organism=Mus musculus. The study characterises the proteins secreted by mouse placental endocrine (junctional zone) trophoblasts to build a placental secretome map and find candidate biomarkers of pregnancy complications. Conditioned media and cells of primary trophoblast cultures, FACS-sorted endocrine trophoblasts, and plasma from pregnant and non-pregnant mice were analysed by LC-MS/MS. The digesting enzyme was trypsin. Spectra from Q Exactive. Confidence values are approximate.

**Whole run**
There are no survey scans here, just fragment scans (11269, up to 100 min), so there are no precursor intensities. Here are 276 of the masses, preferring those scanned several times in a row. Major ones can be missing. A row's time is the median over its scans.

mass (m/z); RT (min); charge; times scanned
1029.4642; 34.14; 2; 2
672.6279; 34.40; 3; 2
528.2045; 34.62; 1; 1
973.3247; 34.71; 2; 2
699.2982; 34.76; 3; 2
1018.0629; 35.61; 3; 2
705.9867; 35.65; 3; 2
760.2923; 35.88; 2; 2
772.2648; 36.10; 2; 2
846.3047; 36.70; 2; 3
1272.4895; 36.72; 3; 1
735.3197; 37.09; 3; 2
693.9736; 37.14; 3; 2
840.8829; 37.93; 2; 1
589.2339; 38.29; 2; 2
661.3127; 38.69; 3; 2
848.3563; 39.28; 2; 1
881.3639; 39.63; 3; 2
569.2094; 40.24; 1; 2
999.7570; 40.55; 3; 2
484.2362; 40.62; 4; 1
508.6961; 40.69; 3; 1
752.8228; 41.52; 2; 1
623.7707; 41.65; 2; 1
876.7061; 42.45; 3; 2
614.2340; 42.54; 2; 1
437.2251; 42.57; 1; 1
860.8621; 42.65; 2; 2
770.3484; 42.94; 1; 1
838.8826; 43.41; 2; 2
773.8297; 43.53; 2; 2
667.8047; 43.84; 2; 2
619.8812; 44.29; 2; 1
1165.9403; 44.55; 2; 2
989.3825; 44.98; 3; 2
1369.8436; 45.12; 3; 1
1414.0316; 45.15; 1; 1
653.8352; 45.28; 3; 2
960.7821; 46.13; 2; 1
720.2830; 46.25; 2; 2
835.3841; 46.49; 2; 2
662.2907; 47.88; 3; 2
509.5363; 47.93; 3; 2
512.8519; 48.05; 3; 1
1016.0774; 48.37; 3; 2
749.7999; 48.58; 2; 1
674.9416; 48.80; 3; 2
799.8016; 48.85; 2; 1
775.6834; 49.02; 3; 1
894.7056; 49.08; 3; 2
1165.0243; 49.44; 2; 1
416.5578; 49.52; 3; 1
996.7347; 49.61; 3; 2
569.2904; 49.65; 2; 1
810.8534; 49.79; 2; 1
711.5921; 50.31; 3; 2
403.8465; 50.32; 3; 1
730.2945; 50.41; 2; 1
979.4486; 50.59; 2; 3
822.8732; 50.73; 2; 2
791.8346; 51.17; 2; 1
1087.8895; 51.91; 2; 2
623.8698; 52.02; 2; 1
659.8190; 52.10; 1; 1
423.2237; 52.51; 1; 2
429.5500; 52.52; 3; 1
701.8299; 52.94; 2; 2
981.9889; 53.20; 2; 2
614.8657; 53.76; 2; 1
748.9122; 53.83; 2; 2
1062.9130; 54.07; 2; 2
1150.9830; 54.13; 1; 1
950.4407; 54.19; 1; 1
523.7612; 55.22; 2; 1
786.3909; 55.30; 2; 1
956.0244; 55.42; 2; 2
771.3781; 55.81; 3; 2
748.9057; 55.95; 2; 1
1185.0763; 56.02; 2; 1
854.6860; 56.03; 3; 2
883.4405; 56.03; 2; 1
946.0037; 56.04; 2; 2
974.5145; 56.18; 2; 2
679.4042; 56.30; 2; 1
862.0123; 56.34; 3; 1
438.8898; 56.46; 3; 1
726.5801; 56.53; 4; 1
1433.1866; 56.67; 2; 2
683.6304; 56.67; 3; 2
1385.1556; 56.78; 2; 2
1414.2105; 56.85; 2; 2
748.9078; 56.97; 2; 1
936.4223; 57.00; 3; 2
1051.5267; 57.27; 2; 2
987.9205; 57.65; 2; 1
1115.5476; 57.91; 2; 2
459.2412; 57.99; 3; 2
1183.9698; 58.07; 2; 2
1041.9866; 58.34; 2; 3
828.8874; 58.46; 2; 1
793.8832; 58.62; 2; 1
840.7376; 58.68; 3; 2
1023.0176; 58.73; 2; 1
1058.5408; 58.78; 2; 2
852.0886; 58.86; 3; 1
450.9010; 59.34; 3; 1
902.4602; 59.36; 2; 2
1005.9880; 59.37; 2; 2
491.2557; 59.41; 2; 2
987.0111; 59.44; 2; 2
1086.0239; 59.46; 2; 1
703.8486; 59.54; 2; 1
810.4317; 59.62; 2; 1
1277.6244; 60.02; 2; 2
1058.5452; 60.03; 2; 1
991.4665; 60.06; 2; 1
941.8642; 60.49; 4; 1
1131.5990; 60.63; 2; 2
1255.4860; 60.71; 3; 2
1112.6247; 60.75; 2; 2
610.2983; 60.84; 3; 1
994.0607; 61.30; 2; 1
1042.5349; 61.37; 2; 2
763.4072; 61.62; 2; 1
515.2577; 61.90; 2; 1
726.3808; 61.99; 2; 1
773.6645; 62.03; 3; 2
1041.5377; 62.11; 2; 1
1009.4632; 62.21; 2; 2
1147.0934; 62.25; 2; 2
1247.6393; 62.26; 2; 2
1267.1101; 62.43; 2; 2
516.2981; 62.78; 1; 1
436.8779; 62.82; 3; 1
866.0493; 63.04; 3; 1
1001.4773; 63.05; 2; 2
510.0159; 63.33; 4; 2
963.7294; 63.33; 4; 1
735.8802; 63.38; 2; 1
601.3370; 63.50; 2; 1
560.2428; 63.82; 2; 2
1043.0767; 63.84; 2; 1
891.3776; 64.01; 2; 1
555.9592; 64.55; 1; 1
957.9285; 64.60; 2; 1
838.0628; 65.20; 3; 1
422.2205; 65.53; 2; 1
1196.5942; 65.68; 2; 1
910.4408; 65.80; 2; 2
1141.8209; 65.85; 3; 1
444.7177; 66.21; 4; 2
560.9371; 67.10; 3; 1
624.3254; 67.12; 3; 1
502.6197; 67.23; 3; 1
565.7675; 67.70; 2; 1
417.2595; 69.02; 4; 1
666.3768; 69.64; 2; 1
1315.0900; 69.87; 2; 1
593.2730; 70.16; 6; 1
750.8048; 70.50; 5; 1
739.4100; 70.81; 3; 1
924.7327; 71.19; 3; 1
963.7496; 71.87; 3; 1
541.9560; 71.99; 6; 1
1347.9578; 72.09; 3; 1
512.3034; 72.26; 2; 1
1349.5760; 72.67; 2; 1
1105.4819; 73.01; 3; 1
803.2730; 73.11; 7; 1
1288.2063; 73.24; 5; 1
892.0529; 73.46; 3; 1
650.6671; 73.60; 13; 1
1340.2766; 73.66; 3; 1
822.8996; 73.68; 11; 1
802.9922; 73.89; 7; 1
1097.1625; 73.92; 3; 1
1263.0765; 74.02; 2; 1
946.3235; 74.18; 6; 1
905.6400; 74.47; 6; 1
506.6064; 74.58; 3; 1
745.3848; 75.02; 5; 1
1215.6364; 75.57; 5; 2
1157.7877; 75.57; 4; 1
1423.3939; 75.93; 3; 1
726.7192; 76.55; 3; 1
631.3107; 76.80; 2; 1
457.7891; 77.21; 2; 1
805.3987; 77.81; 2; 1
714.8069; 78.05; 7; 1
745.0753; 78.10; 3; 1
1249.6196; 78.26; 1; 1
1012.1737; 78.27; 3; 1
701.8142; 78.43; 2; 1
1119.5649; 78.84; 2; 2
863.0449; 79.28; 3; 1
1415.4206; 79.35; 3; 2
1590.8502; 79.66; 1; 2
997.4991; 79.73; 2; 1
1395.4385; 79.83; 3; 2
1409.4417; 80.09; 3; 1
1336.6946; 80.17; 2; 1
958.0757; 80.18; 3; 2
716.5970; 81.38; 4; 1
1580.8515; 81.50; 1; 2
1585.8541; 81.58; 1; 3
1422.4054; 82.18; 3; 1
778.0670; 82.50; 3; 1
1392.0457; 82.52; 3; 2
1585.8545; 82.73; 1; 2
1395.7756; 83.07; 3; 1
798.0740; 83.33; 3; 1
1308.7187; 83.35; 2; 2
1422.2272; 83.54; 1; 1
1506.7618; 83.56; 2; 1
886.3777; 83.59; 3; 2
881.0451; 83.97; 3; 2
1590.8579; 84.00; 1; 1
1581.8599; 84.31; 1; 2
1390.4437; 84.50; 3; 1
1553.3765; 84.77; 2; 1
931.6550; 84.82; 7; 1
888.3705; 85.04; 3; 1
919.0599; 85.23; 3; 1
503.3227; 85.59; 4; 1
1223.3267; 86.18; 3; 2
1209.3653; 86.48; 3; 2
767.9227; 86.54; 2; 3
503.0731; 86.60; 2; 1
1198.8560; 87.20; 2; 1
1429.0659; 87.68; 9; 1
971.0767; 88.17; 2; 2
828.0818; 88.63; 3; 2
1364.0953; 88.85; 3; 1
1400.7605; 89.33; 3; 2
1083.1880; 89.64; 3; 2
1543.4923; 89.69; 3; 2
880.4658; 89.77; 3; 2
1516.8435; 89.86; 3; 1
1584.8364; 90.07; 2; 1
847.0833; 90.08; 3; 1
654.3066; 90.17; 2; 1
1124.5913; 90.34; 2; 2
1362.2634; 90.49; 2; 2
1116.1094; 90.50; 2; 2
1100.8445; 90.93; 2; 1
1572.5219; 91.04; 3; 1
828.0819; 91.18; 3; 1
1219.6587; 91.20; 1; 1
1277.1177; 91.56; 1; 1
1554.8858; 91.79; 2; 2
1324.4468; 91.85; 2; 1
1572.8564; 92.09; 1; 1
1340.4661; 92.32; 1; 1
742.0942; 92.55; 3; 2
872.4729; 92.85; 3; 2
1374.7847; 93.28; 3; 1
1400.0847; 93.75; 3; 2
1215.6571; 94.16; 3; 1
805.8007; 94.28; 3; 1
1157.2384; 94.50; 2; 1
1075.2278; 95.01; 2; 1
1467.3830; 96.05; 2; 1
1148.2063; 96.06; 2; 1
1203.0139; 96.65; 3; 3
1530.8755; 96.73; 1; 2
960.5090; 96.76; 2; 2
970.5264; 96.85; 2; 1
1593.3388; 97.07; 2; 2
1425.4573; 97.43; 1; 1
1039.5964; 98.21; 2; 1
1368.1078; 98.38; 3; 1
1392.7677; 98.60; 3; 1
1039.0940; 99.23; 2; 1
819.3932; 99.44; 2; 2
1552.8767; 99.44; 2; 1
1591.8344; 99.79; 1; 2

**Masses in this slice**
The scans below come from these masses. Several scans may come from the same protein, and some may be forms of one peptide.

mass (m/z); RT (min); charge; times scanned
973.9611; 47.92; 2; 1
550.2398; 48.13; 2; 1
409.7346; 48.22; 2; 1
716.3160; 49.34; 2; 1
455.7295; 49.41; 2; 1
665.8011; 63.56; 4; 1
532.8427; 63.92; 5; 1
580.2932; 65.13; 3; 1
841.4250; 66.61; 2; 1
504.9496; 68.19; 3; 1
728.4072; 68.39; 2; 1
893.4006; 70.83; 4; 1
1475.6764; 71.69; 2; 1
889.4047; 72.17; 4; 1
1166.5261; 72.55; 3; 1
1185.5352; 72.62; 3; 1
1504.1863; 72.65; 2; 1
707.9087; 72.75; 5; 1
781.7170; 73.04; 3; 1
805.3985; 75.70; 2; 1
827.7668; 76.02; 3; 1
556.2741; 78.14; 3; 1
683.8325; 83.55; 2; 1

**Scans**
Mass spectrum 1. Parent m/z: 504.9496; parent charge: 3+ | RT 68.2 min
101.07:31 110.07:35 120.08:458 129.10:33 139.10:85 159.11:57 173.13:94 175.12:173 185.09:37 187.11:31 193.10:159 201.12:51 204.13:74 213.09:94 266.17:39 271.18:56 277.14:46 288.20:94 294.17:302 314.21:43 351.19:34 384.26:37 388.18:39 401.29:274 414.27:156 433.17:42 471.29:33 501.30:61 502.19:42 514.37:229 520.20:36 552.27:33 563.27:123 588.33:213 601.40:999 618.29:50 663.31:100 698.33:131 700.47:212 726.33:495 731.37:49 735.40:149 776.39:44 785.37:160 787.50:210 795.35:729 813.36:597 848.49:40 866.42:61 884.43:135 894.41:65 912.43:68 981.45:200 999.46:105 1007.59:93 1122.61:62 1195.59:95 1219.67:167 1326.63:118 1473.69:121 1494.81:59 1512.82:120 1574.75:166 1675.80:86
Ion assignments: 175.12 = y(1)+ +R | 288.20 = y(2)+ +L | 401.29 = y(3)+ +L | 514.37 = y(4)+ +L | 601.40 = y(5)+ +S | 700.47 = y(6)+ +V | 787.50 = y(7)+ +S | 1122.61 = y(9)+ +D(+57.02)Y | 1219.67 = y(10)+ +P | 294.17 = b(2)+ +RH | 563.27 = b(4)+ +PD(+57.02) | 726.33 = b(5)+ +Y | 813.36 = b(6)+ +S | 912.43 = b(7)+ +V | 999.46 = b(8)+ +S | 271.18 = y(2)-NH3+ | 384.26 = y(3)-NH3+ | 277.14 = b(2)-NH3+ | 187.11 = b(3)-H2O++ | 795.35 = b(6)-H2O+ | 981.45 = b(8)-H2O+ | 266.17 = a(2)+ | 698.33 = a(5)+ | 785.37 = a(6)+ | 884.43 = a(7)+ | 1512.82 = p+ | 173.13 = int(SL-CO) | 201.12 = int(SL) | 314.21 = int(SLL) | 433.17 = int(PD(+57.02)Y) | 520.20 = int(PD(+57.02)YS) | 110.07 = immonium H
ID: RHPD(+57.02)YSVSLLLR
Conf.: 0.75

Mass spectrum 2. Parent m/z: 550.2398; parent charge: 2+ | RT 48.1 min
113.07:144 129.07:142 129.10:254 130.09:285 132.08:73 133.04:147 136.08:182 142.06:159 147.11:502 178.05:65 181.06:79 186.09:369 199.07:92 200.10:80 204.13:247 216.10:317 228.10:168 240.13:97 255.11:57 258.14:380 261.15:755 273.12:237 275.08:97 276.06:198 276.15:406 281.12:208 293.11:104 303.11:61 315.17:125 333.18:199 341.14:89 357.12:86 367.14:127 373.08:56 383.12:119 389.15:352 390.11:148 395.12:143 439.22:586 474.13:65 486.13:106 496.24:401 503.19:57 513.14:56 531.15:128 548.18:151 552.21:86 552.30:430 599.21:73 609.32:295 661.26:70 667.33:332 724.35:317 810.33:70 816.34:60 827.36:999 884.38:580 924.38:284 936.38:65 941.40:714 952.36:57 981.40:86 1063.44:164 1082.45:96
Ion assignments: 147.11 = y(1)+ +K | 276.15 = y(2)+ +E | 439.22 = y(3)+ +Y | 552.30 = y(4)+ +L | 667.33 = y(5)+ +D | 827.36 = y(6)+ +C(+57.02) | 941.40 = y(7)+ +N | 273.12 = b(2)+ +(+57.02)-TN | 548.18 = b(4)+ +C(+57.02)D | 661.26 = b(5)+ +L | 129.10 = y(1)-H2O+ | 130.09 = y(1)-NH3+ | 258.14 = y(2)-H2O+ | 810.33 = y(6)-NH3+ | 924.38 = y(7)-NH3+ | 255.11 = b(2)-H2O+ | 531.15 = b(4)-NH3+ | 275.08 = int(NC(+57.02)) | 276.06 = int(C(+57.02)D) | 293.11 = int(YE) | 389.15 = int(C(+57.02)DL) | 390.11 = int(NC(+57.02)D) | 503.19 = int(NC(+57.02)DL) | 552.21 = int(C(+57.02)DLY) | 133.04 = immonium C(cam) | 136.08 = immonium Y
ID: (+57.02)-TNC(+57.02)DLYEK
Conf.: 0.75

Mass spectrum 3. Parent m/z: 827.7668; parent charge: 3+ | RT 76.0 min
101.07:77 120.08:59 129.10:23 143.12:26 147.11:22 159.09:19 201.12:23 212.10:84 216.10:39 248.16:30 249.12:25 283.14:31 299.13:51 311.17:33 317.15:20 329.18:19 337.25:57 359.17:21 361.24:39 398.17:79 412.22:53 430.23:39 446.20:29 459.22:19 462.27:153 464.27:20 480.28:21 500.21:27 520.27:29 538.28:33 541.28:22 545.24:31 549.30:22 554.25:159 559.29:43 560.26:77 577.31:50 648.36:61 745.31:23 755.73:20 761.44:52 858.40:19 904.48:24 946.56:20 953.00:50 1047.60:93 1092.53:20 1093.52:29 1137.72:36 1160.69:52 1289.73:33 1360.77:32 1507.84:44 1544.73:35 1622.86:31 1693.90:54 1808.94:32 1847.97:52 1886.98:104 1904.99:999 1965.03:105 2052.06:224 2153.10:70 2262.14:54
Ion assignments: 147.11 = y(1)+ +K | 248.16 = y(2)+ +T | 361.24 = y(3)+ +L | 577.31 = y(5)+ +TD | 648.36 = y(6)+ +A | 761.44 = y(7)+ +L | 946.56 = y(8)+ +K(+57.02) | 1047.60 = y(9)+ +T | 1160.69 = y(10)+ +I | 1289.73 = y(11)+ +E | 1360.77 = y(12)+ +A | 1507.84 = y(13)+ +F | 1622.86 = y(14)+ +D | 1693.90 = y(15)+ +A | 904.48 = y(16)++ +N | 2052.06 = y(18)+ +FP | 2153.10 = y(19)+ +T | 201.12 = b(2)+ +LS | 329.18 = b(3)+ +Q | 430.23 = b(4)+ +T | 1904.99 = b(17)+ | 953.00 = b(17)++ | 129.10 = y(1)-H2O+ | 311.17 = b(3)-H2O+ | 412.22 = b(4)-H2O+ | 559.29 = b(5)-H2O+ | 1886.98 = b(17)-H2O+ | 212.10 = int(PN) | 216.10 = int(SQ) | 249.12 = int(TF) | 283.14 = int(PNA) | 299.13 = int(SQT-H2O) | 317.15 = int(SQT) | 359.17 = int(FPN) | 398.17 = int(PNAD) | 545.24 = int(PNADF) | 120.08 = immonium F
ID: LSQTFPNADFAEITK(+57.02)LATDLTK
Conf.: 0.90

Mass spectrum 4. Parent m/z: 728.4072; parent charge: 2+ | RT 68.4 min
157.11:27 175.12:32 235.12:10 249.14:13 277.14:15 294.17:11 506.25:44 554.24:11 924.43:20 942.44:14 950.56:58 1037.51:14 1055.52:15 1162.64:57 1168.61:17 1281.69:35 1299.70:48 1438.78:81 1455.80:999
Ion assignments: 175.12 = y(1)+ +R | 950.56 = y(8)+ | 1162.64 = y(10)+ +PD | 1299.70 = y(11)+ +H | 294.17 = b(2)+ +RH | 506.25 = b(4)+ +PD | 942.44 = b(8)+ | 1055.52 = b(9)+ +L | 1168.61 = b(10)+ +L | 1281.69 = b(11)+ +L | 157.11 = y(1)-H2O+ | 277.14 = b(2)-NH3+ | 924.43 = b(8)-H2O+ | 1037.51 = b(9)-H2O+ | 1455.80 = p+
ID: RHPDYSVSLLLR
Conf.: 0.99

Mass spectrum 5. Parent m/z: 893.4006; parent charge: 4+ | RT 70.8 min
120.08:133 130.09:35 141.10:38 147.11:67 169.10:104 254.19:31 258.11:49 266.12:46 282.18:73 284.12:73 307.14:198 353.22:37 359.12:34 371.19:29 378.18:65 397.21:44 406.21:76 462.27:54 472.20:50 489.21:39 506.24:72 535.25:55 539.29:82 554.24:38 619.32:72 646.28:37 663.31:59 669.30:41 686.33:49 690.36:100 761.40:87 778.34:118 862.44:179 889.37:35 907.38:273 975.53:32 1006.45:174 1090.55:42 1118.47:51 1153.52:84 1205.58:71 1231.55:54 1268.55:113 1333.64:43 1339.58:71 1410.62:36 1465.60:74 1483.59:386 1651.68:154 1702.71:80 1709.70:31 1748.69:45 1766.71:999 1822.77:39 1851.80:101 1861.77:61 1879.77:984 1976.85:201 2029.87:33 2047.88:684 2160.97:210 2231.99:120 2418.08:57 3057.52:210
Ion assignments: 147.11 = y(1)+ +K | 307.14 = y(2)+ +C(+57.02) | 406.21 = y(3)+ +V | 535.25 = y(4)+ +E | 663.31 = y(5)+ +Q | 778.34 = y(6)+ +D | 907.38 = y(7)+ +E | 1006.45 = y(8)+ +V | 1153.52 = y(9)+ +F | 1268.55 = y(10)+ +D | 1339.58 = y(11)+ +A | 1410.62 = y(12)+ +A | 266.12 = b(2)+ +(+57.02)-AH | 1483.59 = b(12)+ | 1651.68 = b(14)+ +PA | 1766.71 = b(15)+ +D | 1879.77 = b(16)+ +L | 1976.85 = b(17)+ +P | 2047.88 = b(18)+ +A | 2160.97 = b(19)+ +I | 2231.99 = b(20)+ +A | 2418.08 = b(22)+ +AD | 130.09 = y(1)-NH3+ | 646.28 = y(5)-NH3+ | 889.37 = y(7)-H2O+ | 1465.60 = b(12)-H2O+ | 1702.71 = b(15)-CH4SO+ | 1748.69 = b(15)-H2O+ | 1861.77 = b(16)-H2O+ | 2029.87 = b(18)-H2O+ | 1851.80 = a(16)+ | 141.10 = int(PA-CO) | 169.10 = int(PA) | 258.11 = int(QE) | 282.18 = int(LPA) | 284.12 = int(PAD) | 353.22 = int(PAIA) | 371.19 = int(IAAD) | 397.21 = int(PADL) | 472.20 = int(VEDQ) | 120.08 = immonium F
ID: (+57.02)-AHC(+57.02)LSEVEHDTM(+15.99)PADLPAIAADFVEDQEVC(+57.02)K
Conf.: 0.65

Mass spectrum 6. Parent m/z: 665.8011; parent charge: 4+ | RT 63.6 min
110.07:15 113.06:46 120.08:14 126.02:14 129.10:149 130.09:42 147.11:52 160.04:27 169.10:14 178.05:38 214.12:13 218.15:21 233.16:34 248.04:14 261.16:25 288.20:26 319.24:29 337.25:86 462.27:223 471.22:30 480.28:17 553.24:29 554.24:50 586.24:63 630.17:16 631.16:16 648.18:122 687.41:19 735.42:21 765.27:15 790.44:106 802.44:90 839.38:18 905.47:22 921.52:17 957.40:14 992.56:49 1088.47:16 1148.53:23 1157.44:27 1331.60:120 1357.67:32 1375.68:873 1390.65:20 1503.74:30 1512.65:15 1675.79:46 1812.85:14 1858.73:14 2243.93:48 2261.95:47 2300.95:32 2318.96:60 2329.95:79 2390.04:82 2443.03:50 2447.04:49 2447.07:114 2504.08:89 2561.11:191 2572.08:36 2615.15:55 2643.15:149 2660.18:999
Ion assignments: 147.11 = y(1)+ +K | 218.15 = y(2)+ +A | 687.41 = y(6)+ | 802.44 = y(7)+ +D | 1148.53 = y(10)+ +C(+57.02)AD | 1390.65 = y(12)+ +LE | 1503.74 = y(13)+ +L | 1675.79 = y(15)+ +GD | 1812.85 = y(16)+ +H | 2261.95 = y(19)+ +EC(+57.02)C(+57.02) | 2390.04 = y(20)+ +K | 2504.08 = y(21)+ +N | 1157.44 = b(9)+ | 1512.65 = b(12)+ +LLE | 1858.73 = b(15)+ +C(+57.02)AD | 2329.95 = b(19)+ | 2443.03 = b(20)+ +L | 130.09 = y(1)-NH3+ | 2243.93 = y(19)-H2O+ | 129.10 = a(1)+ | 2660.18 = p+ | 110.07 = immonium H
ID: (+57.02)-VNKEC(+57.02)C(+57.02)HGDLLEC(+57.02)ADDRAELAK
Conf.: 0.30
Next best: VNK(+57.02)EC(+57.02)C(+57.02)HGDLLEC(+57.02)ADDRAELAK (confidence 0.20); VNKEC(+57.02)C(+57.02)H(+57.02)GDLLEC(+57.02)ADDRAELAK (confidence 0.10); VNKE(+57.02)C(+57.02)C(+57.02)HGDLLEC(+57.02)ADDRAELAK (confidence 0.10)

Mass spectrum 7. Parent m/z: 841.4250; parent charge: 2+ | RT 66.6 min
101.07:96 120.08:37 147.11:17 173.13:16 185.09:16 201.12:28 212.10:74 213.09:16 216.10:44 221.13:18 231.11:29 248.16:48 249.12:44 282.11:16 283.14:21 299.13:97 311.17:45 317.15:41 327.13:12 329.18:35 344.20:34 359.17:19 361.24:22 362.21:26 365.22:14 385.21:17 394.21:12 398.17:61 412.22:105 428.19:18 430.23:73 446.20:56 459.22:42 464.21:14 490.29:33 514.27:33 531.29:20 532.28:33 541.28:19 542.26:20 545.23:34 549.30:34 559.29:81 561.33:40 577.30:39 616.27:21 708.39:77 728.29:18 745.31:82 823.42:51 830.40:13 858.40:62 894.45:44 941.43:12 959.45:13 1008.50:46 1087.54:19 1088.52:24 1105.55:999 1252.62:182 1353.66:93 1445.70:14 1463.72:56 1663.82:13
Against scan 3, this peptide measures about 799.44 Da lighter. The peaks in common include scan 3's b(2)+, b(3)+, b(4)+, y(1)+, y(2)+ and y(3)+. Moved by the same mass: that scan's y(11)+ to 490.29 (y(4)+ here), y(12)+ to 561.33 (y(5)+ here), y(13)+ to 708.39 (y(6)+ here), y(14)+ to 823.42 (y(7)+ here), y(15)+ to 894.45 (y(8)+ here).
Ion assignments: 147.11 = y(1)+ +K | 248.16 = y(2)+ +T | 361.24 = y(3)+ +I | 490.29 = y(4)+ +E | 561.33 = y(5)+ +A | 708.39 = y(6)+ +F | 823.42 = y(7)+ +D | 894.45 = y(8)+ +A | 1008.50 = y(9)+ +N | 1105.55 = y(10)+ +P | 1252.62 = y(11)+ +F | 1353.66 = y(12)+ +T | 201.12 = b(2)+ +LS | 329.18 = b(3)+ +Q | 430.23 = b(4)+ +T | 577.30 = b(5)+ +F | 1087.54 = y(10)-H2O+ | 1088.52 = y(10)-NH3+ | 1463.72 = y(13)-H2O+ | 311.17 = b(3)-H2O+ | 559.29 = b(5)-H2O+ | 173.13 = a(2)+ | 549.30 = a(5)+ | 212.10 = int(PN) | 216.10 = int(SQ) | 221.13 = int(TF-CO) | 231.11 = int(TF-H2O) | 249.12 = int(TF) | 283.14 = int(PNA) | 299.13 = int(SQT-H2O) | 317.15 = int(SQT) | 359.17 = int(FPN) | 398.17 = int(PNAD) | 464.21 = int(SQTF) | 545.23 = int(PNADF) | 616.27 = int(PNADFA) | 101.07 = immonium Q | 120.08 = immonium F
ID: LSQTFPNADFAEITK
Conf.: 0.99

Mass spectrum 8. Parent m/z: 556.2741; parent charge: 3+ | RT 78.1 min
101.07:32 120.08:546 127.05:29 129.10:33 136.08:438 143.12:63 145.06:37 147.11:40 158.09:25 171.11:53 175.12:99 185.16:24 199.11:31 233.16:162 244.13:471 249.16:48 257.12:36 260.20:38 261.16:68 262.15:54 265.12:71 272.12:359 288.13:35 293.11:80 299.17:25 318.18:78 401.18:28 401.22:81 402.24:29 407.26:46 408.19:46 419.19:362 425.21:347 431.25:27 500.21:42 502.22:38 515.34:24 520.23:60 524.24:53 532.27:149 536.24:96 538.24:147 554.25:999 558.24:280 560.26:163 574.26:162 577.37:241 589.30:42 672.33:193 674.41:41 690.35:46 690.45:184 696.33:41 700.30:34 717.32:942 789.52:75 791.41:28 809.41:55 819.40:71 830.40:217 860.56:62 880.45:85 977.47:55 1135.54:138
Ion assignments: 175.12 = y(1)+ +R | 262.15 = y(2)+ +S | 425.21 = y(3)+ +Y | 554.25 = y(4)+ +E | 717.32 = y(5)+ +Y | 830.40 = y(6)+ +L | 977.47 = y(7)+ +F | 1135.54 = y(9)+ +GT | 272.12 = b(2)+ +(+57.02)-DV | 419.19 = b(3)+ +F | 532.27 = b(4)+ +L | 589.30 = b(5)+ +G | 690.35 = b(6)+ +T | 158.09 = y(1)-NH3+ | 408.19 = y(3)-NH3+ | 536.24 = y(4)-H2O+ | 700.30 = y(5)-NH3+ | 401.18 = b(3)-H2O+ | 672.33 = b(6)-H2O+ | 819.40 = b(7)-H2O+ | 145.06 = a(1)+ | 244.13 = a(2)+ | 143.12 = int(LG-CO) | 171.11 = int(LG) | 233.16 = int(FL-CO) | 261.16 = int(FL) | 265.12 = int(YE-CO) | 293.11 = int(YE) | 318.18 = int(FLG) | 120.08 = immonium F | 136.08 = immonium Y
ID: (+57.02)-DVFLGTFLYEYSR
Conf.: 0.65
Next best: D(+57.02)VFLGTFLYEYSR (confidence 0.10)

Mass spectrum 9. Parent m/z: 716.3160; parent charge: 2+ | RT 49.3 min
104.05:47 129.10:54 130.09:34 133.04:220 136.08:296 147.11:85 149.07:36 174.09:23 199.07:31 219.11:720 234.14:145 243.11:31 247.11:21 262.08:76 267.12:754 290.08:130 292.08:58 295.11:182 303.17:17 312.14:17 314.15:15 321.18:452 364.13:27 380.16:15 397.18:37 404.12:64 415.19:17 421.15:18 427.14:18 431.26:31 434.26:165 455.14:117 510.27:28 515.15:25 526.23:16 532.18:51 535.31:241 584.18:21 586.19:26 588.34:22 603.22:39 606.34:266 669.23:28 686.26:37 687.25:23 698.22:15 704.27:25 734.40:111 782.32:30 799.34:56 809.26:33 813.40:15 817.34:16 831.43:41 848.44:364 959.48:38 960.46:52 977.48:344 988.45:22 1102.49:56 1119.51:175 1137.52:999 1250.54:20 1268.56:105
Ion assignments: 147.11 = y(1)+ +K | 234.14 = y(2)+ +S | 321.18 = y(3)+ +S | 434.26 = y(4)+ +I | 535.31 = y(5)+ +T | 606.34 = y(6)+ +A | 734.40 = y(7)+ +Q | 848.44 = y(8)+ +N | 977.48 = y(9)+ +E | 1137.52 = y(10)+ +C(+57.02) | 1268.56 = y(11)+ +M | 295.11 = b(2)+ +YM | 455.14 = b(3)+ +C(+57.02) | 584.18 = b(4)+ +E | 698.22 = b(5)+ +N | 129.10 = y(1)-H2O+ | 130.09 = y(1)-NH3+ | 303.17 = y(3)-H2O+ | 588.34 = y(6)-H2O+ | 831.43 = y(8)-NH3+ | 959.48 = y(9)-H2O+ | 960.46 = y(9)-NH3+ | 1119.51 = y(10)-H2O+ | 809.26 = b(6)-NH3+ | 267.12 = a(2)+ | 427.14 = a(3)+ | 243.11 = int(NQ) | 262.08 = int(C(+57.02)E-CO) | 290.08 = int(C(+57.02)E) | 292.08 = int(MC(+57.02)) | 314.15 = int(NQA) | 404.12 = int(C(+57.02)EN) | 415.19 = int(NQAT) | 532.18 = int(C(+57.02)ENQ) | 104.05 = immonium M | 133.04 = immonium C(cam) | 136.08 = immonium Y
ID: YMC(+57.02)ENQATISSK
Conf.: 0.99

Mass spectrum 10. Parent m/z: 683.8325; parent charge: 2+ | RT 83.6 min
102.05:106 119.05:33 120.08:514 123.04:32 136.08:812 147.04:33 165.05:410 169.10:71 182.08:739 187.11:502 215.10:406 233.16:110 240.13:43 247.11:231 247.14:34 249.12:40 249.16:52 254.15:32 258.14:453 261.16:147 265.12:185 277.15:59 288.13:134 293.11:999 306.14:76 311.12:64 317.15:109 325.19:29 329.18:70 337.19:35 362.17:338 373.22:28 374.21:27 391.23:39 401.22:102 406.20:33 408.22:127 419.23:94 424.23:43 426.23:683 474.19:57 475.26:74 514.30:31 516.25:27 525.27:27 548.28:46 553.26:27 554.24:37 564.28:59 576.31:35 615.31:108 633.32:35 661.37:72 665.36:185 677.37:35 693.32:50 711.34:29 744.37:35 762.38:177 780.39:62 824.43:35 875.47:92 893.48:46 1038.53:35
Ion assignments: 182.08 = y(1)+ +Y | 311.12 = y(2)+ +E | 474.19 = y(3)+ +Y | 215.10 = b(2)+ +DV | 362.17 = b(3)+ +F | 475.26 = b(4)+ +L | 633.32 = b(6)+ +GT | 780.39 = b(7)+ +F | 893.48 = b(8)+ +L | 293.11 = y(2)-H2O+ | 615.31 = b(6)-H2O+ | 762.38 = b(7)-H2O+ | 875.47 = b(8)-H2O+ | 1038.53 = b(9)-H2O+ | 187.11 = a(2)+ | 233.16 = int(FL-CO) | 247.14 = int(VF) | 249.12 = int(TF) | 249.16 = int(LY-CO) | 261.16 = int(FL) | 277.15 = int(LY) | 288.13 = int(GTF-H2O) | 306.14 = int(GTF) | 406.20 = int(LYE) | 419.23 = int(FLGT) | 525.27 = int(TFLY) | 553.26 = int(FLYE) | 120.08 = immonium F | 136.08 = immonium Y
ID: DVFLGTFLYEY
Conf.: 0.99

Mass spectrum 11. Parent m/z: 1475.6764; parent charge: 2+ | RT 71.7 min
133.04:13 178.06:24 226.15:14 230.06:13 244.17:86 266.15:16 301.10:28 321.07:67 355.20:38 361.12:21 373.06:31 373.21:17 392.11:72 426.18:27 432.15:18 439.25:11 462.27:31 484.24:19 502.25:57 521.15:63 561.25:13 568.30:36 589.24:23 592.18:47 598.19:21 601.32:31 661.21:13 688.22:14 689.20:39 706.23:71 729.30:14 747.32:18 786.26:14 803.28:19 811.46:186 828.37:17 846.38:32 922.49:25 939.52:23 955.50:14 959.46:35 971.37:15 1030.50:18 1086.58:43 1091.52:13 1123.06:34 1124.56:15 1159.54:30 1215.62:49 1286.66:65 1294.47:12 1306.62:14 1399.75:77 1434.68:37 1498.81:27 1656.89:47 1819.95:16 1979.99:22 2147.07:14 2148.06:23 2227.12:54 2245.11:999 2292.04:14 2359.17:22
Ion assignments: 244.17 = y(2)+ +PK | 373.21 = y(3)+ +E | 502.25 = y(4)+ +E | 601.32 = y(5)+ +V | 811.46 = y(7)+ +PL | 939.52 = y(8)+ +Q | 1086.58 = y(9)+ +F | 1215.62 = y(10)+ +E | 1286.66 = y(11)+ +A | 1399.75 = y(12)+ +L | 1498.81 = y(13)+ +V | 1656.89 = y(15)+ +GT | 1819.95 = y(16)+ +Y | 1979.99 = y(17)+ +C(+57.02) | 2148.06 = y(19)+ +PA | 2245.11 = y(20)+ +P | 1123.06 = y(20)++ | 2359.17 = y(21)+ +N | 321.07 = b(2)+ +C(+57.02)C(+57.02) | 392.11 = b(3)+ +A | 521.15 = b(4)+ +E | 592.18 = b(5)+ +A | 706.23 = b(6)+ +N | 803.28 = b(7)+ +P | 971.37 = b(9)+ +PA | 1294.47 = b(11)+ +C(+57.02)Y | 226.15 = y(2)-H2O+ | 355.20 = y(3)-H2O+ | 484.24 = y(4)-H2O+ | 922.49 = y(8)-NH3+ | 2227.12 = y(20)-H2O+ | 688.22 = b(6)-H2O+ | 689.20 = b(6)-NH3+ | 786.26 = b(7)-NH3+ | 133.04 = a(1)+ | 266.15 = int(PPA) | 361.12 = int(C(+57.02)AE) | 426.18 = int(PPAC(+57.02)) | 432.15 = int(C(+57.02)AEA) | 439.25 = int(PLVE) | 568.30 = int(PLVEE) | 589.24 = int(PPAC(+57.02)Y)
ID: C(+57.02)C(+57.02)AEANPPAC(+57.02)YGTVLAEFQPLVEEPK
Conf.: 0.99

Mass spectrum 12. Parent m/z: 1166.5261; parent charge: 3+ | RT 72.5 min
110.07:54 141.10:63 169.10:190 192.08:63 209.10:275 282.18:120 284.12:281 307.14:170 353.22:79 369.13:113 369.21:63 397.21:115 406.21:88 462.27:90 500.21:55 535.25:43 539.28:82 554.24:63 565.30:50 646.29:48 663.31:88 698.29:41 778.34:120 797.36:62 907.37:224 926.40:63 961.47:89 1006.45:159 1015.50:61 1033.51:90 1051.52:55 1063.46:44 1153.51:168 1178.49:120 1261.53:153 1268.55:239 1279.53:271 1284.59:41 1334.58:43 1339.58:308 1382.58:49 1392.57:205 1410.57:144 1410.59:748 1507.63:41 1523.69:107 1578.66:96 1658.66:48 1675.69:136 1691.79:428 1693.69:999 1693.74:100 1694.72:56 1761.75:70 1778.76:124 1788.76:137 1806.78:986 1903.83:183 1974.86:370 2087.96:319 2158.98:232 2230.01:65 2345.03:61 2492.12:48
Ion assignments: 307.14 = y(2)+ +C(+57.02)K | 406.21 = y(3)+ +V | 535.25 = y(4)+ +E | 663.31 = y(5)+ +Q | 778.34 = y(6)+ +D | 907.37 = y(7)+ +E | 1006.45 = y(8)+ +V | 1153.51 = y(9)+ +F | 1268.55 = y(10)+ +D | 1339.58 = y(11)+ +A | 1523.69 = y(13)+ +IA | 1691.79 = y(15)+ +PA | 209.10 = b(2)+ +AH | 369.13 = b(3)+ +C(+57.02) | 698.29 = b(6)+ +LSE | 797.36 = b(7)+ +V | 926.40 = b(8)+ +E | 1063.46 = b(9)+ +H | 1178.49 = b(10)+ +D | 1279.53 = b(11)+ +T | 1410.57 = b(12)+ +M | 1507.63 = b(13)+ +P | 1578.66 = b(14)+ +A | 1693.69 = b(15)+ +D | 1806.78 = b(16)+ +L | 1903.83 = b(17)+ +P | 1974.86 = b(18)+ +A | 2087.96 = b(19)+ +I | 2158.98 = b(20)+ +A | 2230.01 = b(21)+ +A | 2345.03 = b(22)+ +D | 2492.12 = b(23)+ +F | 646.29 = y(5)-NH3+ | 1261.53 = b(11)-H2O+ | 1392.57 = b(12)-H2O+ | 1675.69 = b(15)-H2O+ | 1788.76 = b(16)-H2O+ | 1382.58 = a(12)+ | 141.10 = int(PA-CO) | 169.10 = int(PA) | 282.18 = int(LPA) | 284.12 = int(PAD) | 353.22 = int(PAIA) | 397.21 = int(PADL) | 539.28 = int(PAIAAD) | 565.30 = int(PADLPA) | 110.07 = immonium H
ID: AHC(+57.02)LSEVEHDTMPADLPAIAADFVEDQEVC(+57.02)K
Conf.: 0.99

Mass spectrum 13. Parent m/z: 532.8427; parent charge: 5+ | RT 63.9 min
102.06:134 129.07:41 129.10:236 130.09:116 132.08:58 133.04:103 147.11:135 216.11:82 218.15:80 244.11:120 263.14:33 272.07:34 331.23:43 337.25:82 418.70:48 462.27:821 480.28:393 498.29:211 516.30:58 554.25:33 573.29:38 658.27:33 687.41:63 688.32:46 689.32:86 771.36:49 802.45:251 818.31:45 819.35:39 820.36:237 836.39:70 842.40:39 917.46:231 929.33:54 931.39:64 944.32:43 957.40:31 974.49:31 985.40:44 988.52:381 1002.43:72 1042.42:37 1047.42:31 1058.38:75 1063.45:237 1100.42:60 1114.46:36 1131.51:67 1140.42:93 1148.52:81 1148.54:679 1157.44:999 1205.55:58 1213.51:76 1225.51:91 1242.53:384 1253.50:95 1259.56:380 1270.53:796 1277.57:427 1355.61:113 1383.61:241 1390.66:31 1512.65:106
Ion assignments: 147.11 = y(1)+ +K | 218.15 = y(2)+ +A | 331.23 = y(3)+ +L | 687.41 = y(6)+ +RAE | 917.46 = y(8)+ +DD | 1148.54 = y(10)+ +C(+57.02)A | 1277.57 = y(11)+ +E | 1390.66 = y(12)+ +L | 985.40 = b(7)+ | 1042.42 = b(8)+ +G | 1157.44 = b(9)+ +D | 1270.53 = b(10)+ +L | 1383.61 = b(11)+ +L | 1512.65 = b(12)+ +E | 130.09 = y(1)-NH3+ | 1131.51 = y(10)-NH3+ | 1259.56 = y(11)-H2O+ | 1140.42 = b(9)-NH3+ | 1253.50 = b(10)-NH3+ | 1213.51 = b(20)-NH3++ | 129.10 = a(1)+ | 957.40 = a(7)+ | 1242.53 = a(10)+ | 1355.61 = a(11)+ | 102.06 = immonium E | 133.04 = immonium C(cam)
ID: (+57.02)-VNKEC(+57.02)C(+57.02)HGDLLEC(+57.02)ADDRAELAK
Conf.: 0.70

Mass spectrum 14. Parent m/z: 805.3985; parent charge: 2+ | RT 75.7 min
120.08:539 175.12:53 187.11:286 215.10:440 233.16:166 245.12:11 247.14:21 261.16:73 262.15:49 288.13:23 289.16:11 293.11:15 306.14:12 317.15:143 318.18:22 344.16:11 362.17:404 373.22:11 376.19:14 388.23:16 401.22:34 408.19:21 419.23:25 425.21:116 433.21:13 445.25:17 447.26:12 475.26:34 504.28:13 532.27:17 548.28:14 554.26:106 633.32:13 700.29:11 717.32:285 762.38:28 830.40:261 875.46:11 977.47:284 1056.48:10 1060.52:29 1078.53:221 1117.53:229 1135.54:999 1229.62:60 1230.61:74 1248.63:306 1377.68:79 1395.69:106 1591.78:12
Relative to scan 10, this peptide measures about 243.13 Da heavier. Recurring here: that scan's b(2)+, b(3)+, b(4)+ and b(6)+. Shifted by that mass: that scan's y(1)+ to 425.21 (y(3)+ here), y(2)+ to 554.26 (y(4)+ here), y(3)+ to 717.32 (y(5)+ here).
Ion assignments: 175.12 = y(1)+ +R | 262.15 = y(2)+ +S | 425.21 = y(3)+ +Y | 554.26 = y(4)+ +E | 717.32 = y(5)+ +Y | 830.40 = y(6)+ +L | 977.47 = y(7)+ +F | 1078.53 = y(8)+ +T | 1135.54 = y(9)+ +G | 1248.63 = y(10)+ +L | 1395.69 = y(11)+ +F | 215.10 = b(2)+ +DV | 362.17 = b(3)+ +F | 475.26 = b(4)+ +L | 532.27 = b(5)+ +G | 633.32 = b(6)+ +T | 245.12 = y(2)-NH3+ | 408.19 = y(3)-NH3+ | 700.29 = y(5)-NH3+ | 1060.52 = y(8)-H2O+ | 1117.53 = y(9)-H2O+ | 1230.61 = y(10)-H2O+ | 1377.68 = y(11)-H2O+ | 344.16 = b(3)-H2O+ | 762.38 = b(7)-H2O+ | 875.46 = b(8)-H2O+ | 187.11 = a(2)+ | 447.26 = a(4)+ | 233.16 = int(FL-CO) | 247.14 = int(VF) | 261.16 = int(FL) | 288.13 = int(GTF-H2O) | 293.11 = int(YE) | 306.14 = int(GTF) | 318.18 = int(FLG) | 120.08 = immonium F
ID: DVFLGTFLYEYSR
Conf.: 0.99

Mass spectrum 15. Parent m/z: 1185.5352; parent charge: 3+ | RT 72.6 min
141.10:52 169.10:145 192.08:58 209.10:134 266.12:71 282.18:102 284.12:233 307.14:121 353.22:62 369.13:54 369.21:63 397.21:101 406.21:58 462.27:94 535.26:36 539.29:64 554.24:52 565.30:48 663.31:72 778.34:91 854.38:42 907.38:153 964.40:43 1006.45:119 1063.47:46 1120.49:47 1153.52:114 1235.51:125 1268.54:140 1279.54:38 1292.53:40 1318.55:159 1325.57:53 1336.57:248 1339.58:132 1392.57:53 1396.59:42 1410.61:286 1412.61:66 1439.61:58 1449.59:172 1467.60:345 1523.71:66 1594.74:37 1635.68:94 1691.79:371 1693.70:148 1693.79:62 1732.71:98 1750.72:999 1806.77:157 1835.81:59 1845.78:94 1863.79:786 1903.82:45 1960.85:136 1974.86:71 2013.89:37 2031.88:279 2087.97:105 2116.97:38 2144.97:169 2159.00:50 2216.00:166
Ion assignments: 307.14 = y(2)+ +C(+57.02)K | 406.21 = y(3)+ +V | 535.26 = y(4)+ +E | 663.31 = y(5)+ +Q | 778.34 = y(6)+ +D | 907.38 = y(7)+ +E | 1006.45 = y(8)+ +V | 1153.52 = y(9)+ +F | 1268.54 = y(10)+ +D | 1339.58 = y(11)+ +A | 1410.61 = y(12)+ +A | 1523.71 = y(13)+ +I | 1594.74 = y(14)+ +A | 1691.79 = y(15)+ +P | 2087.97 = y(19)+ | 209.10 = b(2)+ +AH | 369.13 = b(3)+ +C(+57.02) | 854.38 = b(7)+ | 1120.49 = b(9)+ +EH | 1235.51 = b(10)+ +D | 1336.57 = b(11)+ +T | 1467.60 = b(12)+ +M | 1635.68 = b(14)+ +PA | 1750.72 = b(15)+ +D | 1863.79 = b(16)+ +L | 1960.85 = b(17)+ +P | 2031.88 = b(18)+ +A | 2144.97 = b(19)+ +I | 2216.00 = b(20)+ +A | 1318.55 = b(11)-H2O+ | 1449.59 = b(12)-H2O+ | 1732.71 = b(15)-H2O+ | 1845.78 = b(16)-H2O+ | 2013.89 = b(18)-H2O+ | 1835.81 = a(16)+ | 2116.97 = a(19)+ | 141.10 = int(PA-CO) | 169.10 = int(PA) | 282.18 = int(LPA) | 284.12 = int(PAD) | 353.22 = int(PAIA) | 397.21 = int(PADL) | 565.30 = int(PADLPA)
ID: AHC(+57.02)LSE(+57.02)VEHDTMPADLPAIAADFVEDQEVC(+57.02)K
Conf.: 0.45
Next best: AHC(+57.02)LSEVEH(+57.02)DTMPADLPAIAADFVEDQEVC(+57.02)K (confidence 0.10); (+57.02)-AHC(+57.02)LSEVEHDTMPADLPAIAADFVEDQEVC(+57.02)K (confidence 0.05); AHC(+57.02)LSEVEHD(+57.02)TMPADLPAIAADFVEDQEVC(+57.02)K (confidence 0.05)

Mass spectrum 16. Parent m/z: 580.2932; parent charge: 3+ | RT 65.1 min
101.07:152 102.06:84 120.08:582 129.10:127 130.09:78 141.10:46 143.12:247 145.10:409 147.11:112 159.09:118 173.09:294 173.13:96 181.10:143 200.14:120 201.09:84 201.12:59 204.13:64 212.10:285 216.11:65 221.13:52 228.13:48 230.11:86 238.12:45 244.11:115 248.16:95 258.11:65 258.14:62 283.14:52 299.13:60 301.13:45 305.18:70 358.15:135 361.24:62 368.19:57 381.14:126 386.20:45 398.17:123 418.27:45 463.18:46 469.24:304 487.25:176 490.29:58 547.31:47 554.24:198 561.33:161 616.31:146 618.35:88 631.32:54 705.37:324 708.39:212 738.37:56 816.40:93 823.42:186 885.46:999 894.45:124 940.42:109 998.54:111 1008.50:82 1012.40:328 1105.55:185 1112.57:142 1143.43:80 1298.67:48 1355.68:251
Against scan 7, this peptide measures about 57.02 Da heavier. Shared peaks include that scan's y(3)+, y(4)+, y(5)+, y(6)+, y(7)+, y(8)+, y(9)+ and y(10)+. Shifted by that mass: that scan's b(2)+ to 258.14, b(3)+ to 386.20, b(4)+ to 487.25.
Ion assignments: 147.11 = y(1)+ +K | 248.16 = y(2)+ +T | 361.24 = y(3)+ +I | 490.29 = y(4)+ +E | 561.33 = y(5)+ +A | 708.39 = y(6)+ +F | 823.42 = y(7)+ +D | 894.45 = y(8)+ +A | 1008.50 = y(9)+ +N | 1105.55 = y(10)+ +P | 258.14 = b(2)+ +(+57.02)-LS | 386.20 = b(3)+ +Q | 487.25 = b(4)+ +T | 129.10 = y(1)-H2O+ | 130.09 = y(1)-NH3+ | 368.19 = b(3)-H2O+ | 469.24 = b(4)-H2O+ | 616.31 = b(5)-H2O+ | 143.12 = a(1)+ | 283.14 = int(PNA) | 398.17 = int(PNAD) | 463.18 = int(DFAE) | 101.07 = immonium Q | 102.06 = immonium E | 120.08 = immonium F
ID: (+57.02)-LSQTFPNADFAEITK
Conf.: 0.70

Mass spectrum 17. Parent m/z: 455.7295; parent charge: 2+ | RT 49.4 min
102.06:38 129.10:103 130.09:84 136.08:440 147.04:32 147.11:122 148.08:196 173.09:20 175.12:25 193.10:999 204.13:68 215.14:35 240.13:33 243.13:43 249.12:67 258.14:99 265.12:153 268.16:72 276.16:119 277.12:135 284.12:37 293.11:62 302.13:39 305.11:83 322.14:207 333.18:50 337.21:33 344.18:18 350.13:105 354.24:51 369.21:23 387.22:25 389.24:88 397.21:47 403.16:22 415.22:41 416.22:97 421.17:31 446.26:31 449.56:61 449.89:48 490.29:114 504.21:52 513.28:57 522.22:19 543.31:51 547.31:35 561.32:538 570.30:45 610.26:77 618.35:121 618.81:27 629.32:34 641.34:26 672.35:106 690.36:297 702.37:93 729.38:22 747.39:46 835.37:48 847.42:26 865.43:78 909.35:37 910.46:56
Ion assignments: 147.11 = y(1)+ +K | 276.16 = y(2)+ +E | 389.24 = y(3)+ +L | 490.29 = y(4)+ +T | 561.32 = y(5)+ +A | 690.36 = y(6)+ +E | 350.13 = b(2)+ +(+57.02)-YE | 421.17 = b(3)+ +A | 522.22 = b(4)+ +T | 129.10 = y(1)-H2O+ | 130.09 = y(1)-NH3+ | 258.14 = y(2)-H2O+ | 543.31 = y(5)-H2O+ | 672.35 = y(6)-H2O+ | 403.16 = b(3)-H2O+ | 504.21 = b(4)-H2O+ | 193.10 = a(1)+ | 322.14 = a(2)+ | 173.09 = int(AT) | 215.14 = int(TL) | 243.13 = int(LE) | 284.12 = int(EAT-H2O) | 302.13 = int(EAT) | 344.18 = int(TLE) | 415.22 = int(EATL) | 102.06 = immonium E | 136.08 = immonium Y
ID: (+57.02)-YEATLEK
Conf.: 0.45
Next best: YE(+57.02)ATLEK (confidence 0.25)

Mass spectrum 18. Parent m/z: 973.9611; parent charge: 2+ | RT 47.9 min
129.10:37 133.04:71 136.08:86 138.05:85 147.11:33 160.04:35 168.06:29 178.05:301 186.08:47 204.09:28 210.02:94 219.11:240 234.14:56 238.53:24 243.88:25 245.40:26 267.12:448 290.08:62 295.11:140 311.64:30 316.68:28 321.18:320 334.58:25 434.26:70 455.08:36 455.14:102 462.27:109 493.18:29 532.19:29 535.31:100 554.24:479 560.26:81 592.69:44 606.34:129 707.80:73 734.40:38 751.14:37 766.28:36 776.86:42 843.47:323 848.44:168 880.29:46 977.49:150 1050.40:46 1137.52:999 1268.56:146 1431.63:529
Ion assignments: 147.11 = y(1)+ +K | 234.14 = y(2)+ +S | 321.18 = y(3)+ +S | 434.26 = y(4)+ +I | 535.31 = y(5)+ +T | 606.34 = y(6)+ +A | 734.40 = y(7)+ +Q | 848.44 = y(8)+ +N | 977.49 = y(9)+ +E | 1137.52 = y(10)+ +C(+57.02) | 1268.56 = y(11)+ +M | 1431.63 = y(12)+ +Y | 129.10 = y(1)-H2O+ | 560.26 = y(10)-H2O++ | 707.80 = y(12)-NH3++ | 267.12 = int(YM-CO) | 290.08 = int(C(+57.02)E) | 295.11 = int(YM) | 455.14 = int(YMC(+57.02)) | 133.04 = immonium C(cam) | 136.08 = immonium Y
ID: AELAKYMC(+57.02)ENQATISSK picked at isotope +3
Conf.: 0.90

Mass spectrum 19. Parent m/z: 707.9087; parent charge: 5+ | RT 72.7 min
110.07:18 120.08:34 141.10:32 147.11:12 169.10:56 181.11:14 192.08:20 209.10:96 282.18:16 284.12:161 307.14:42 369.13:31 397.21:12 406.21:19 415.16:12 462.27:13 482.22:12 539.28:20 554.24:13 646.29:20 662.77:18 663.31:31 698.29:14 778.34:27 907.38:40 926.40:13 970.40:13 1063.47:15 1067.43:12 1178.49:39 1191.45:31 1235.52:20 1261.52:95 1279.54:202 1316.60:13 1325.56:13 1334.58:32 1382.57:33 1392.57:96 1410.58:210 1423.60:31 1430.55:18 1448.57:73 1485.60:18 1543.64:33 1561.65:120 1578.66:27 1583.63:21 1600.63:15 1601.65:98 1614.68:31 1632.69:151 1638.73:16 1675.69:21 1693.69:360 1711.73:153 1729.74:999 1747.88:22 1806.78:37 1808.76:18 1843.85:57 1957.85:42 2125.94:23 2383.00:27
Against scan 12, the neutral mass is about 37.95 Da heavier. Recurring here: that scan's b(14)+, b(15)+, b(16)+, y(2)+, y(3)+, y(5)+, y(6)+ and y(7)+. Shifted by that mass: that scan's b(22)+ to 2383.00, y(13)+ to 1561.65, y(15)+ to 1729.74.
Ion assignments: 147.11 = y(1)+ +K | 307.14 = y(2)+ +C(+57.02) | 406.21 = y(3)+ +V | 663.31 = y(5)+ +QE | 778.34 = y(6)+ +D | 907.38 = y(7)+ +E | 1448.57 = y(12)+ | 1561.65 = y(13)+ +I | 1632.69 = y(14)+ +A | 1729.74 = y(15)+ +P | 1957.85 = y(17)+ +DL | 2125.94 = y(19)+ +PA | 209.10 = b(2)+ +AH | 369.13 = b(3)+ +C(+57.02) | 482.22 = b(4)+ +L | 698.29 = b(6)+ +SE | 926.40 = b(8)+ +VE | 1178.49 = b(10)+ +HD | 1279.54 = b(11)+ +T | 1410.58 = b(12)+ +M | 1578.66 = b(14)+ +PA | 1693.69 = b(15)+ +D | 1806.78 = b(16)+ +L | 2383.00 = b(22)+ | 646.29 = y(5)-NH3+ | 1430.55 = y(12)-H2O+ | 1543.64 = y(13)-H2O+ | 1614.68 = y(14)-H2O+ | 1711.73 = y(15)-H2O+ | 1261.52 = b(11)-H2O+ | 1392.57 = b(12)-H2O+ | 1675.69 = b(15)-H2O+ | 181.11 = a(2)+ | 1382.57 = a(12)+ | 141.10 = int(PA-CO) | 169.10 = int(PA) | 282.18 = int(LPA) | 284.12 = int(PAD) | 397.21 = int(PADL) | 415.16 = int(MPAD) | 110.07 = immonium H | 120.08 = immonium F
ID: AHC(+57.02)LSEVEHDTMPADLPAIAADFVEDQEVC(+57.02)K, carrying a calcium ion in place of two protons (+37.947 Da) at an undetermined site
Conf.: 0.90

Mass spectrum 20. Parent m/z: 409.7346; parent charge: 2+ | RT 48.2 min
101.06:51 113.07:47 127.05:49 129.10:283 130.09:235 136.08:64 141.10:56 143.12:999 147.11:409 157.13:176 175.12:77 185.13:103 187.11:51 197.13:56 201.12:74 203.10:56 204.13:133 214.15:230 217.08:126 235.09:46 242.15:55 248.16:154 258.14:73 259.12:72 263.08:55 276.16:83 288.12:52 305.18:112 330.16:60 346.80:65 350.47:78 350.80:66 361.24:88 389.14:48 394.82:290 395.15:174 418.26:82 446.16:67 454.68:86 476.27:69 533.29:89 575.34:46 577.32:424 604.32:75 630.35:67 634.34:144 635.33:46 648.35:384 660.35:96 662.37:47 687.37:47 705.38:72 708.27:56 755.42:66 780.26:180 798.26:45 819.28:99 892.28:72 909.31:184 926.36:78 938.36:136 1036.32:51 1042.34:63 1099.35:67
Against scan 3, this peptide measures about 1662.82 Da lighter. Shared peaks include that scan's y(1)+, y(2)+, y(3)+, y(5)+ and y(6)+.
Ion assignments: 147.11 = y(1)+ +K | 248.16 = y(2)+ +T | 361.24 = y(3)+ +L | 476.27 = y(4)+ +D | 577.32 = y(5)+ +T | 648.35 = y(6)+ +A | 242.15 = b(2)+ +(+57.02)-LA | 129.10 = y(1)-H2O+ | 130.09 = y(1)-NH3+ | 630.35 = y(6)-H2O+ | 143.12 = a(1)+ | 214.15 = a(2)+ | 217.08 = int(TD) | 288.12 = int(ATD) | 330.16 = int(TDL)
ID: (+57.02)-LATDLTK
Conf.: 0.70

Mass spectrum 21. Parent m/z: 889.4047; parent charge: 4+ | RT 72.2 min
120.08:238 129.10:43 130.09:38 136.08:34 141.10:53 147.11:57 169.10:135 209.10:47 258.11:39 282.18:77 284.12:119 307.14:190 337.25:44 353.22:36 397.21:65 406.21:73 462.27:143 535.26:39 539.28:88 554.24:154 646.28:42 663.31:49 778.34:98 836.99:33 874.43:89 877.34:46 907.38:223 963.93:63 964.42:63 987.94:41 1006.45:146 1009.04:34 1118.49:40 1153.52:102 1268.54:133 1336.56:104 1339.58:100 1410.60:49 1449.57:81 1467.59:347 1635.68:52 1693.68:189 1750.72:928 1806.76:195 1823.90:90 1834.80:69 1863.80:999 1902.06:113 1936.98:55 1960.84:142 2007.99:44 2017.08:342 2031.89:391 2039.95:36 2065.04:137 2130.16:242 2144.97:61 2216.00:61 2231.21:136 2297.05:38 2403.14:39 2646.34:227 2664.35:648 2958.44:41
Ion assignments: 147.11 = y(1)+ +K | 307.14 = y(2)+ +C(+57.02) | 406.21 = y(3)+ +V | 535.26 = y(4)+ +E | 663.31 = y(5)+ +Q | 778.34 = y(6)+ +D | 907.38 = y(7)+ +E | 1006.45 = y(8)+ +V | 1153.52 = y(9)+ +F | 1268.54 = y(10)+ +D | 1339.58 = y(11)+ +A | 209.10 = b(2)+ +AH | 1336.56 = b(11)+ | 1467.59 = b(12)+ +M | 1635.68 = b(14)+ +PA | 1750.72 = b(15)+ +D | 1863.80 = b(16)+ +L | 1960.84 = b(17)+ +P | 2031.89 = b(18)+ +A | 2144.97 = b(19)+ +I | 2216.00 = b(20)+ +A | 129.10 = y(1)-H2O+ | 130.09 = y(1)-NH3+ | 646.28 = y(5)-NH3+ | 1449.57 = b(12)-H2O+ | 141.10 = int(PA-CO) | 169.10 = int(PA) | 258.11 = int(QE) | 282.18 = int(LPA) | 284.12 = int(PAD) | 353.22 = int(PAIA) | 397.21 = int(PADL) | 539.28 = int(PAIAAD) | 120.08 = immonium F
ID: AHC(+57.02)LSEVEH(+57.02)DTMPADLPAIAADFVEDQEVC(+57.02)K
Conf.: 0.25
Next best: (+57.02)-AHC(+57.02)LSEVEHDTMPADLPAIAADFVEDQEVC(+57.02)K (confidence 0.15); AHC(+57.02)LSEVEHD(+57.02)TMPADLPAIAADFVEDQEVC(+57.02)K (confidence 0.15); AHC(+57.02)LSE(+57.02)VEHDTMPADLPAIAADFVEDQEVC(+57.02)K (confidence 0.10)

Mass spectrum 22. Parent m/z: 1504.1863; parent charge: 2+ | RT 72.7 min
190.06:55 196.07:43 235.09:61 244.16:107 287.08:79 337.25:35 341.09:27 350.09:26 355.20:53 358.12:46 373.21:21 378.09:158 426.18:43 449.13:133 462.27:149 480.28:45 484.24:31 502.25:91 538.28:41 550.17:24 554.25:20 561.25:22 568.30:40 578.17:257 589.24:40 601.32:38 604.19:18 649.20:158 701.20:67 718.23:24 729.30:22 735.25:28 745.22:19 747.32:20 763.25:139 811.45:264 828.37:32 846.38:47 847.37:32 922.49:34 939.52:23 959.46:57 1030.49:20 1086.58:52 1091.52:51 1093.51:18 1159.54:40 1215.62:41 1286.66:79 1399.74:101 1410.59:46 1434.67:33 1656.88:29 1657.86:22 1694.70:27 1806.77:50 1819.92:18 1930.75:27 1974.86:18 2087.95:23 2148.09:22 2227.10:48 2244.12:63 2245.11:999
Relative to scan 11, the neutral mass is about 57.02 Da heavier. The peaks in common include scan 11's y(7)+, y(8)+, y(9)+, y(10)+, y(11)+, y(12)+, y(15)+ and y(20)+. Moved by the same mass: scan 11's b(2)+ to 378.09, b(3)+ to 449.13, b(4)+ to 578.17, b(5)+ to 649.20, b(6)+ to 763.25.
Ion assignments: 244.16 = y(2)+ +PK | 373.21 = y(3)+ +E | 502.25 = y(4)+ +E | 601.32 = y(5)+ +V | 811.45 = y(7)+ +PL | 939.52 = y(8)+ +Q | 1086.58 = y(9)+ +F | 1215.62 = y(10)+ +E | 1286.66 = y(11)+ +A | 1399.74 = y(12)+ +L | 1656.88 = y(15)+ +GTV | 2245.11 = y(20)+ | 378.09 = b(2)+ +(+57.02)-C(+57.02)C(+57.02) | 449.13 = b(3)+ +A | 578.17 = b(4)+ +E | 649.20 = b(5)+ +A | 763.25 = b(6)+ +N | 355.20 = y(3)-H2O+ | 484.24 = y(4)-H2O+ | 922.49 = y(8)-NH3+ | 2227.10 = y(20)-H2O+ | 190.06 = a(1)+ | 350.09 = a(2)+ | 550.17 = a(4)+ | 735.25 = a(6)+ | 426.18 = int(PPAC(+57.02)) | 568.30 = int(PLVEE) | 589.24 = int(PPAC(+57.02)Y)
ID: (+57.02)-C(+57.02)C(+57.02)AEANPPAC(+57.02)YGTVLAEFQPLVEEPK
Conf.: 0.90

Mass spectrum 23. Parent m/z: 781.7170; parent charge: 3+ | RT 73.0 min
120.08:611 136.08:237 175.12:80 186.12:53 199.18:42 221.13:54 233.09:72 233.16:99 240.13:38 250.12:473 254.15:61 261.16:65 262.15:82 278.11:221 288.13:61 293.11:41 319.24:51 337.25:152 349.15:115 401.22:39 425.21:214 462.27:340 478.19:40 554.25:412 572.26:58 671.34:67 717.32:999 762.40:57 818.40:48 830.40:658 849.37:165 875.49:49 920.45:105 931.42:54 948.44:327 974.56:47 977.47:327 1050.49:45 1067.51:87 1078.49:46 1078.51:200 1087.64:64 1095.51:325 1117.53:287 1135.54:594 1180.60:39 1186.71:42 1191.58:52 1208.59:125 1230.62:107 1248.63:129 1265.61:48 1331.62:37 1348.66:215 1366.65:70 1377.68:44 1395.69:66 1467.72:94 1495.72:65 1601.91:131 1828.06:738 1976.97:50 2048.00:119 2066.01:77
Ion assignments: 175.12 = y(1)+ +R | 262.15 = y(2)+ +S | 425.21 = y(3)+ +Y | 554.25 = y(4)+ +E | 717.32 = y(5)+ +Y | 830.40 = y(6)+ +L | 977.47 = y(7)+ +F | 1078.51 = y(8)+ +T | 1135.54 = y(9)+ +G | 1248.63 = y(10)+ +L | 1395.69 = y(11)+ +F | 2066.01 = y(17)+ | 278.11 = b(2)+ +NY | 349.15 = b(3)+ +A | 478.19 = b(4)+ +E | 849.37 = b(7)+ +AKD(+57.02) | 948.44 = b(8)+ +V | 1095.51 = b(9)+ +F | 1208.59 = b(10)+ +L | 1265.61 = b(11)+ +G | 1366.65 = b(12)+ +T | 1117.53 = y(9)-H2O+ | 1230.62 = y(10)-H2O+ | 1377.68 = y(11)-H2O+ | 1976.97 = y(16)-H2O+ | 2048.00 = y(17)-H2O+ | 931.42 = b(8)-NH3+ | 1078.49 = b(9)-NH3+ | 1191.58 = b(10)-NH3+ | 1348.66 = b(12)-H2O+ | 1495.72 = b(13)-H2O+ | 250.12 = a(2)+ | 920.45 = a(8)+ | 1067.51 = a(9)+ | 1180.60 = a(10)+ | 233.16 = int(FL-CO) | 261.16 = int(FL) | 293.11 = int(YE) | 120.08 = immonium F | 136.08 = immonium Y
ID: NYAEAKD(+57.02)VFLGTFLYEYSR
Conf.: 0.40
Next best: NYAEAK(+57.02)DVFLGTFLYEYSR (confidence 0.35)

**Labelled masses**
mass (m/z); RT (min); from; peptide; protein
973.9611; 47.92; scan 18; AELAKYMC(+57.02)ENQATISSK picked at isotope +3; Alb
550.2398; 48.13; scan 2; (+57.02)-TNC(+57.02)DLYEK (uncertain); Alb, if the peptide is right
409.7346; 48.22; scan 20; (+57.02)-LATDLTK (uncertain); Alb, if the peptide is right
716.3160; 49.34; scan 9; YMC(+57.02)ENQATISSK; Alb
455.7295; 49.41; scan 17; (+57.02)-YEATLEK (only a guess); Alb, if the peptide is right
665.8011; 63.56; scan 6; (+57.02)-VNKEC(+57.02)C(+57.02)HGDLLEC(+57.02)ADDRAELAK (only a guess); Alb, if the peptide is right
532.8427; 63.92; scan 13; (+57.02)-VNKEC(+57.02)C(+57.02)HGDLLEC(+57.02)ADDRAELAK (uncertain); Alb, if the peptide is right
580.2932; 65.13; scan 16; (+57.02)-LSQTFPNADFAEITK (uncertain); Alb, if the peptide is right
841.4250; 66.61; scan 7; LSQTFPNADFAEITK; Alb
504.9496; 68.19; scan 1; RHPD(+57.02)YSVSLLLR (uncertain); Alb, if the peptide is right
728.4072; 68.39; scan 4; RHPDYSVSLLLR; Alb
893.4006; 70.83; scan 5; (+57.02)-AHC(+57.02)LSEVEHDTM(+15.99)PADLPAIAADFVEDQEVC(+57.02)K (uncertain); Alb, if the peptide is right
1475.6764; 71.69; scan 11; C(+57.02)C(+57.02)AEANPPAC(+57.02)YGTVLAEFQPLVEEPK; Alb
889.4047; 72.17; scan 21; AHC(+57.02)LSEVEH(+57.02)DTMPADLPAIAADFVEDQEVC(+57.02)K (only a guess); Alb, if the peptide is right
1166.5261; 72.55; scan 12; AHC(+57.02)LSEVEHDTMPADLPAIAADFVEDQEVC(+57.02)K; Alb
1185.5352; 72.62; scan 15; AHC(+57.02)LSE(+57.02)VEHDTMPADLPAIAADFVEDQEVC(+57.02)K (only a guess); Alb, if the peptide is right
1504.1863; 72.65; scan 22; (+57.02)-C(+57.02)C(+57.02)AEANPPAC(+57.02)YGTVLAEFQPLVEEPK; Alb
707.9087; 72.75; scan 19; AHC(+57.02)LSEVEHDTMPADLPAIAADFVEDQEVC(+57.02)K and a calcium ion in place of two protons (+37.947 Da), position not fixed by the fragments; Alb
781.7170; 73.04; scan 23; NYAEAKD(+57.02)VFLGTFLYEYSR (only a guess); Alb, if the peptide is right
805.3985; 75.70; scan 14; DVFLGTFLYEYSR; Alb
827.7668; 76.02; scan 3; LSQTFPNADFAEITK(+57.02)LATDLTK; Alb
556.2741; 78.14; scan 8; (+57.02)-DVFLGTFLYEYSR (uncertain); Alb, if the peptide is right
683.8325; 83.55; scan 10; DVFLGTFLYEY; Alb

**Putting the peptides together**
- Scans 3, 4, 7, 9, 10, 11, 12, 14, 18, 19 and 22: 9 peptides of Albumin (Alb, P07724). These scans cover residues 243-264, 282-298, 311-341, 348-372 and 384-409 of its 608 residues. Scans 1, 2, 5, 6, 8, 13, 15, 16, 17, 20, 21 and 23 may belong here too.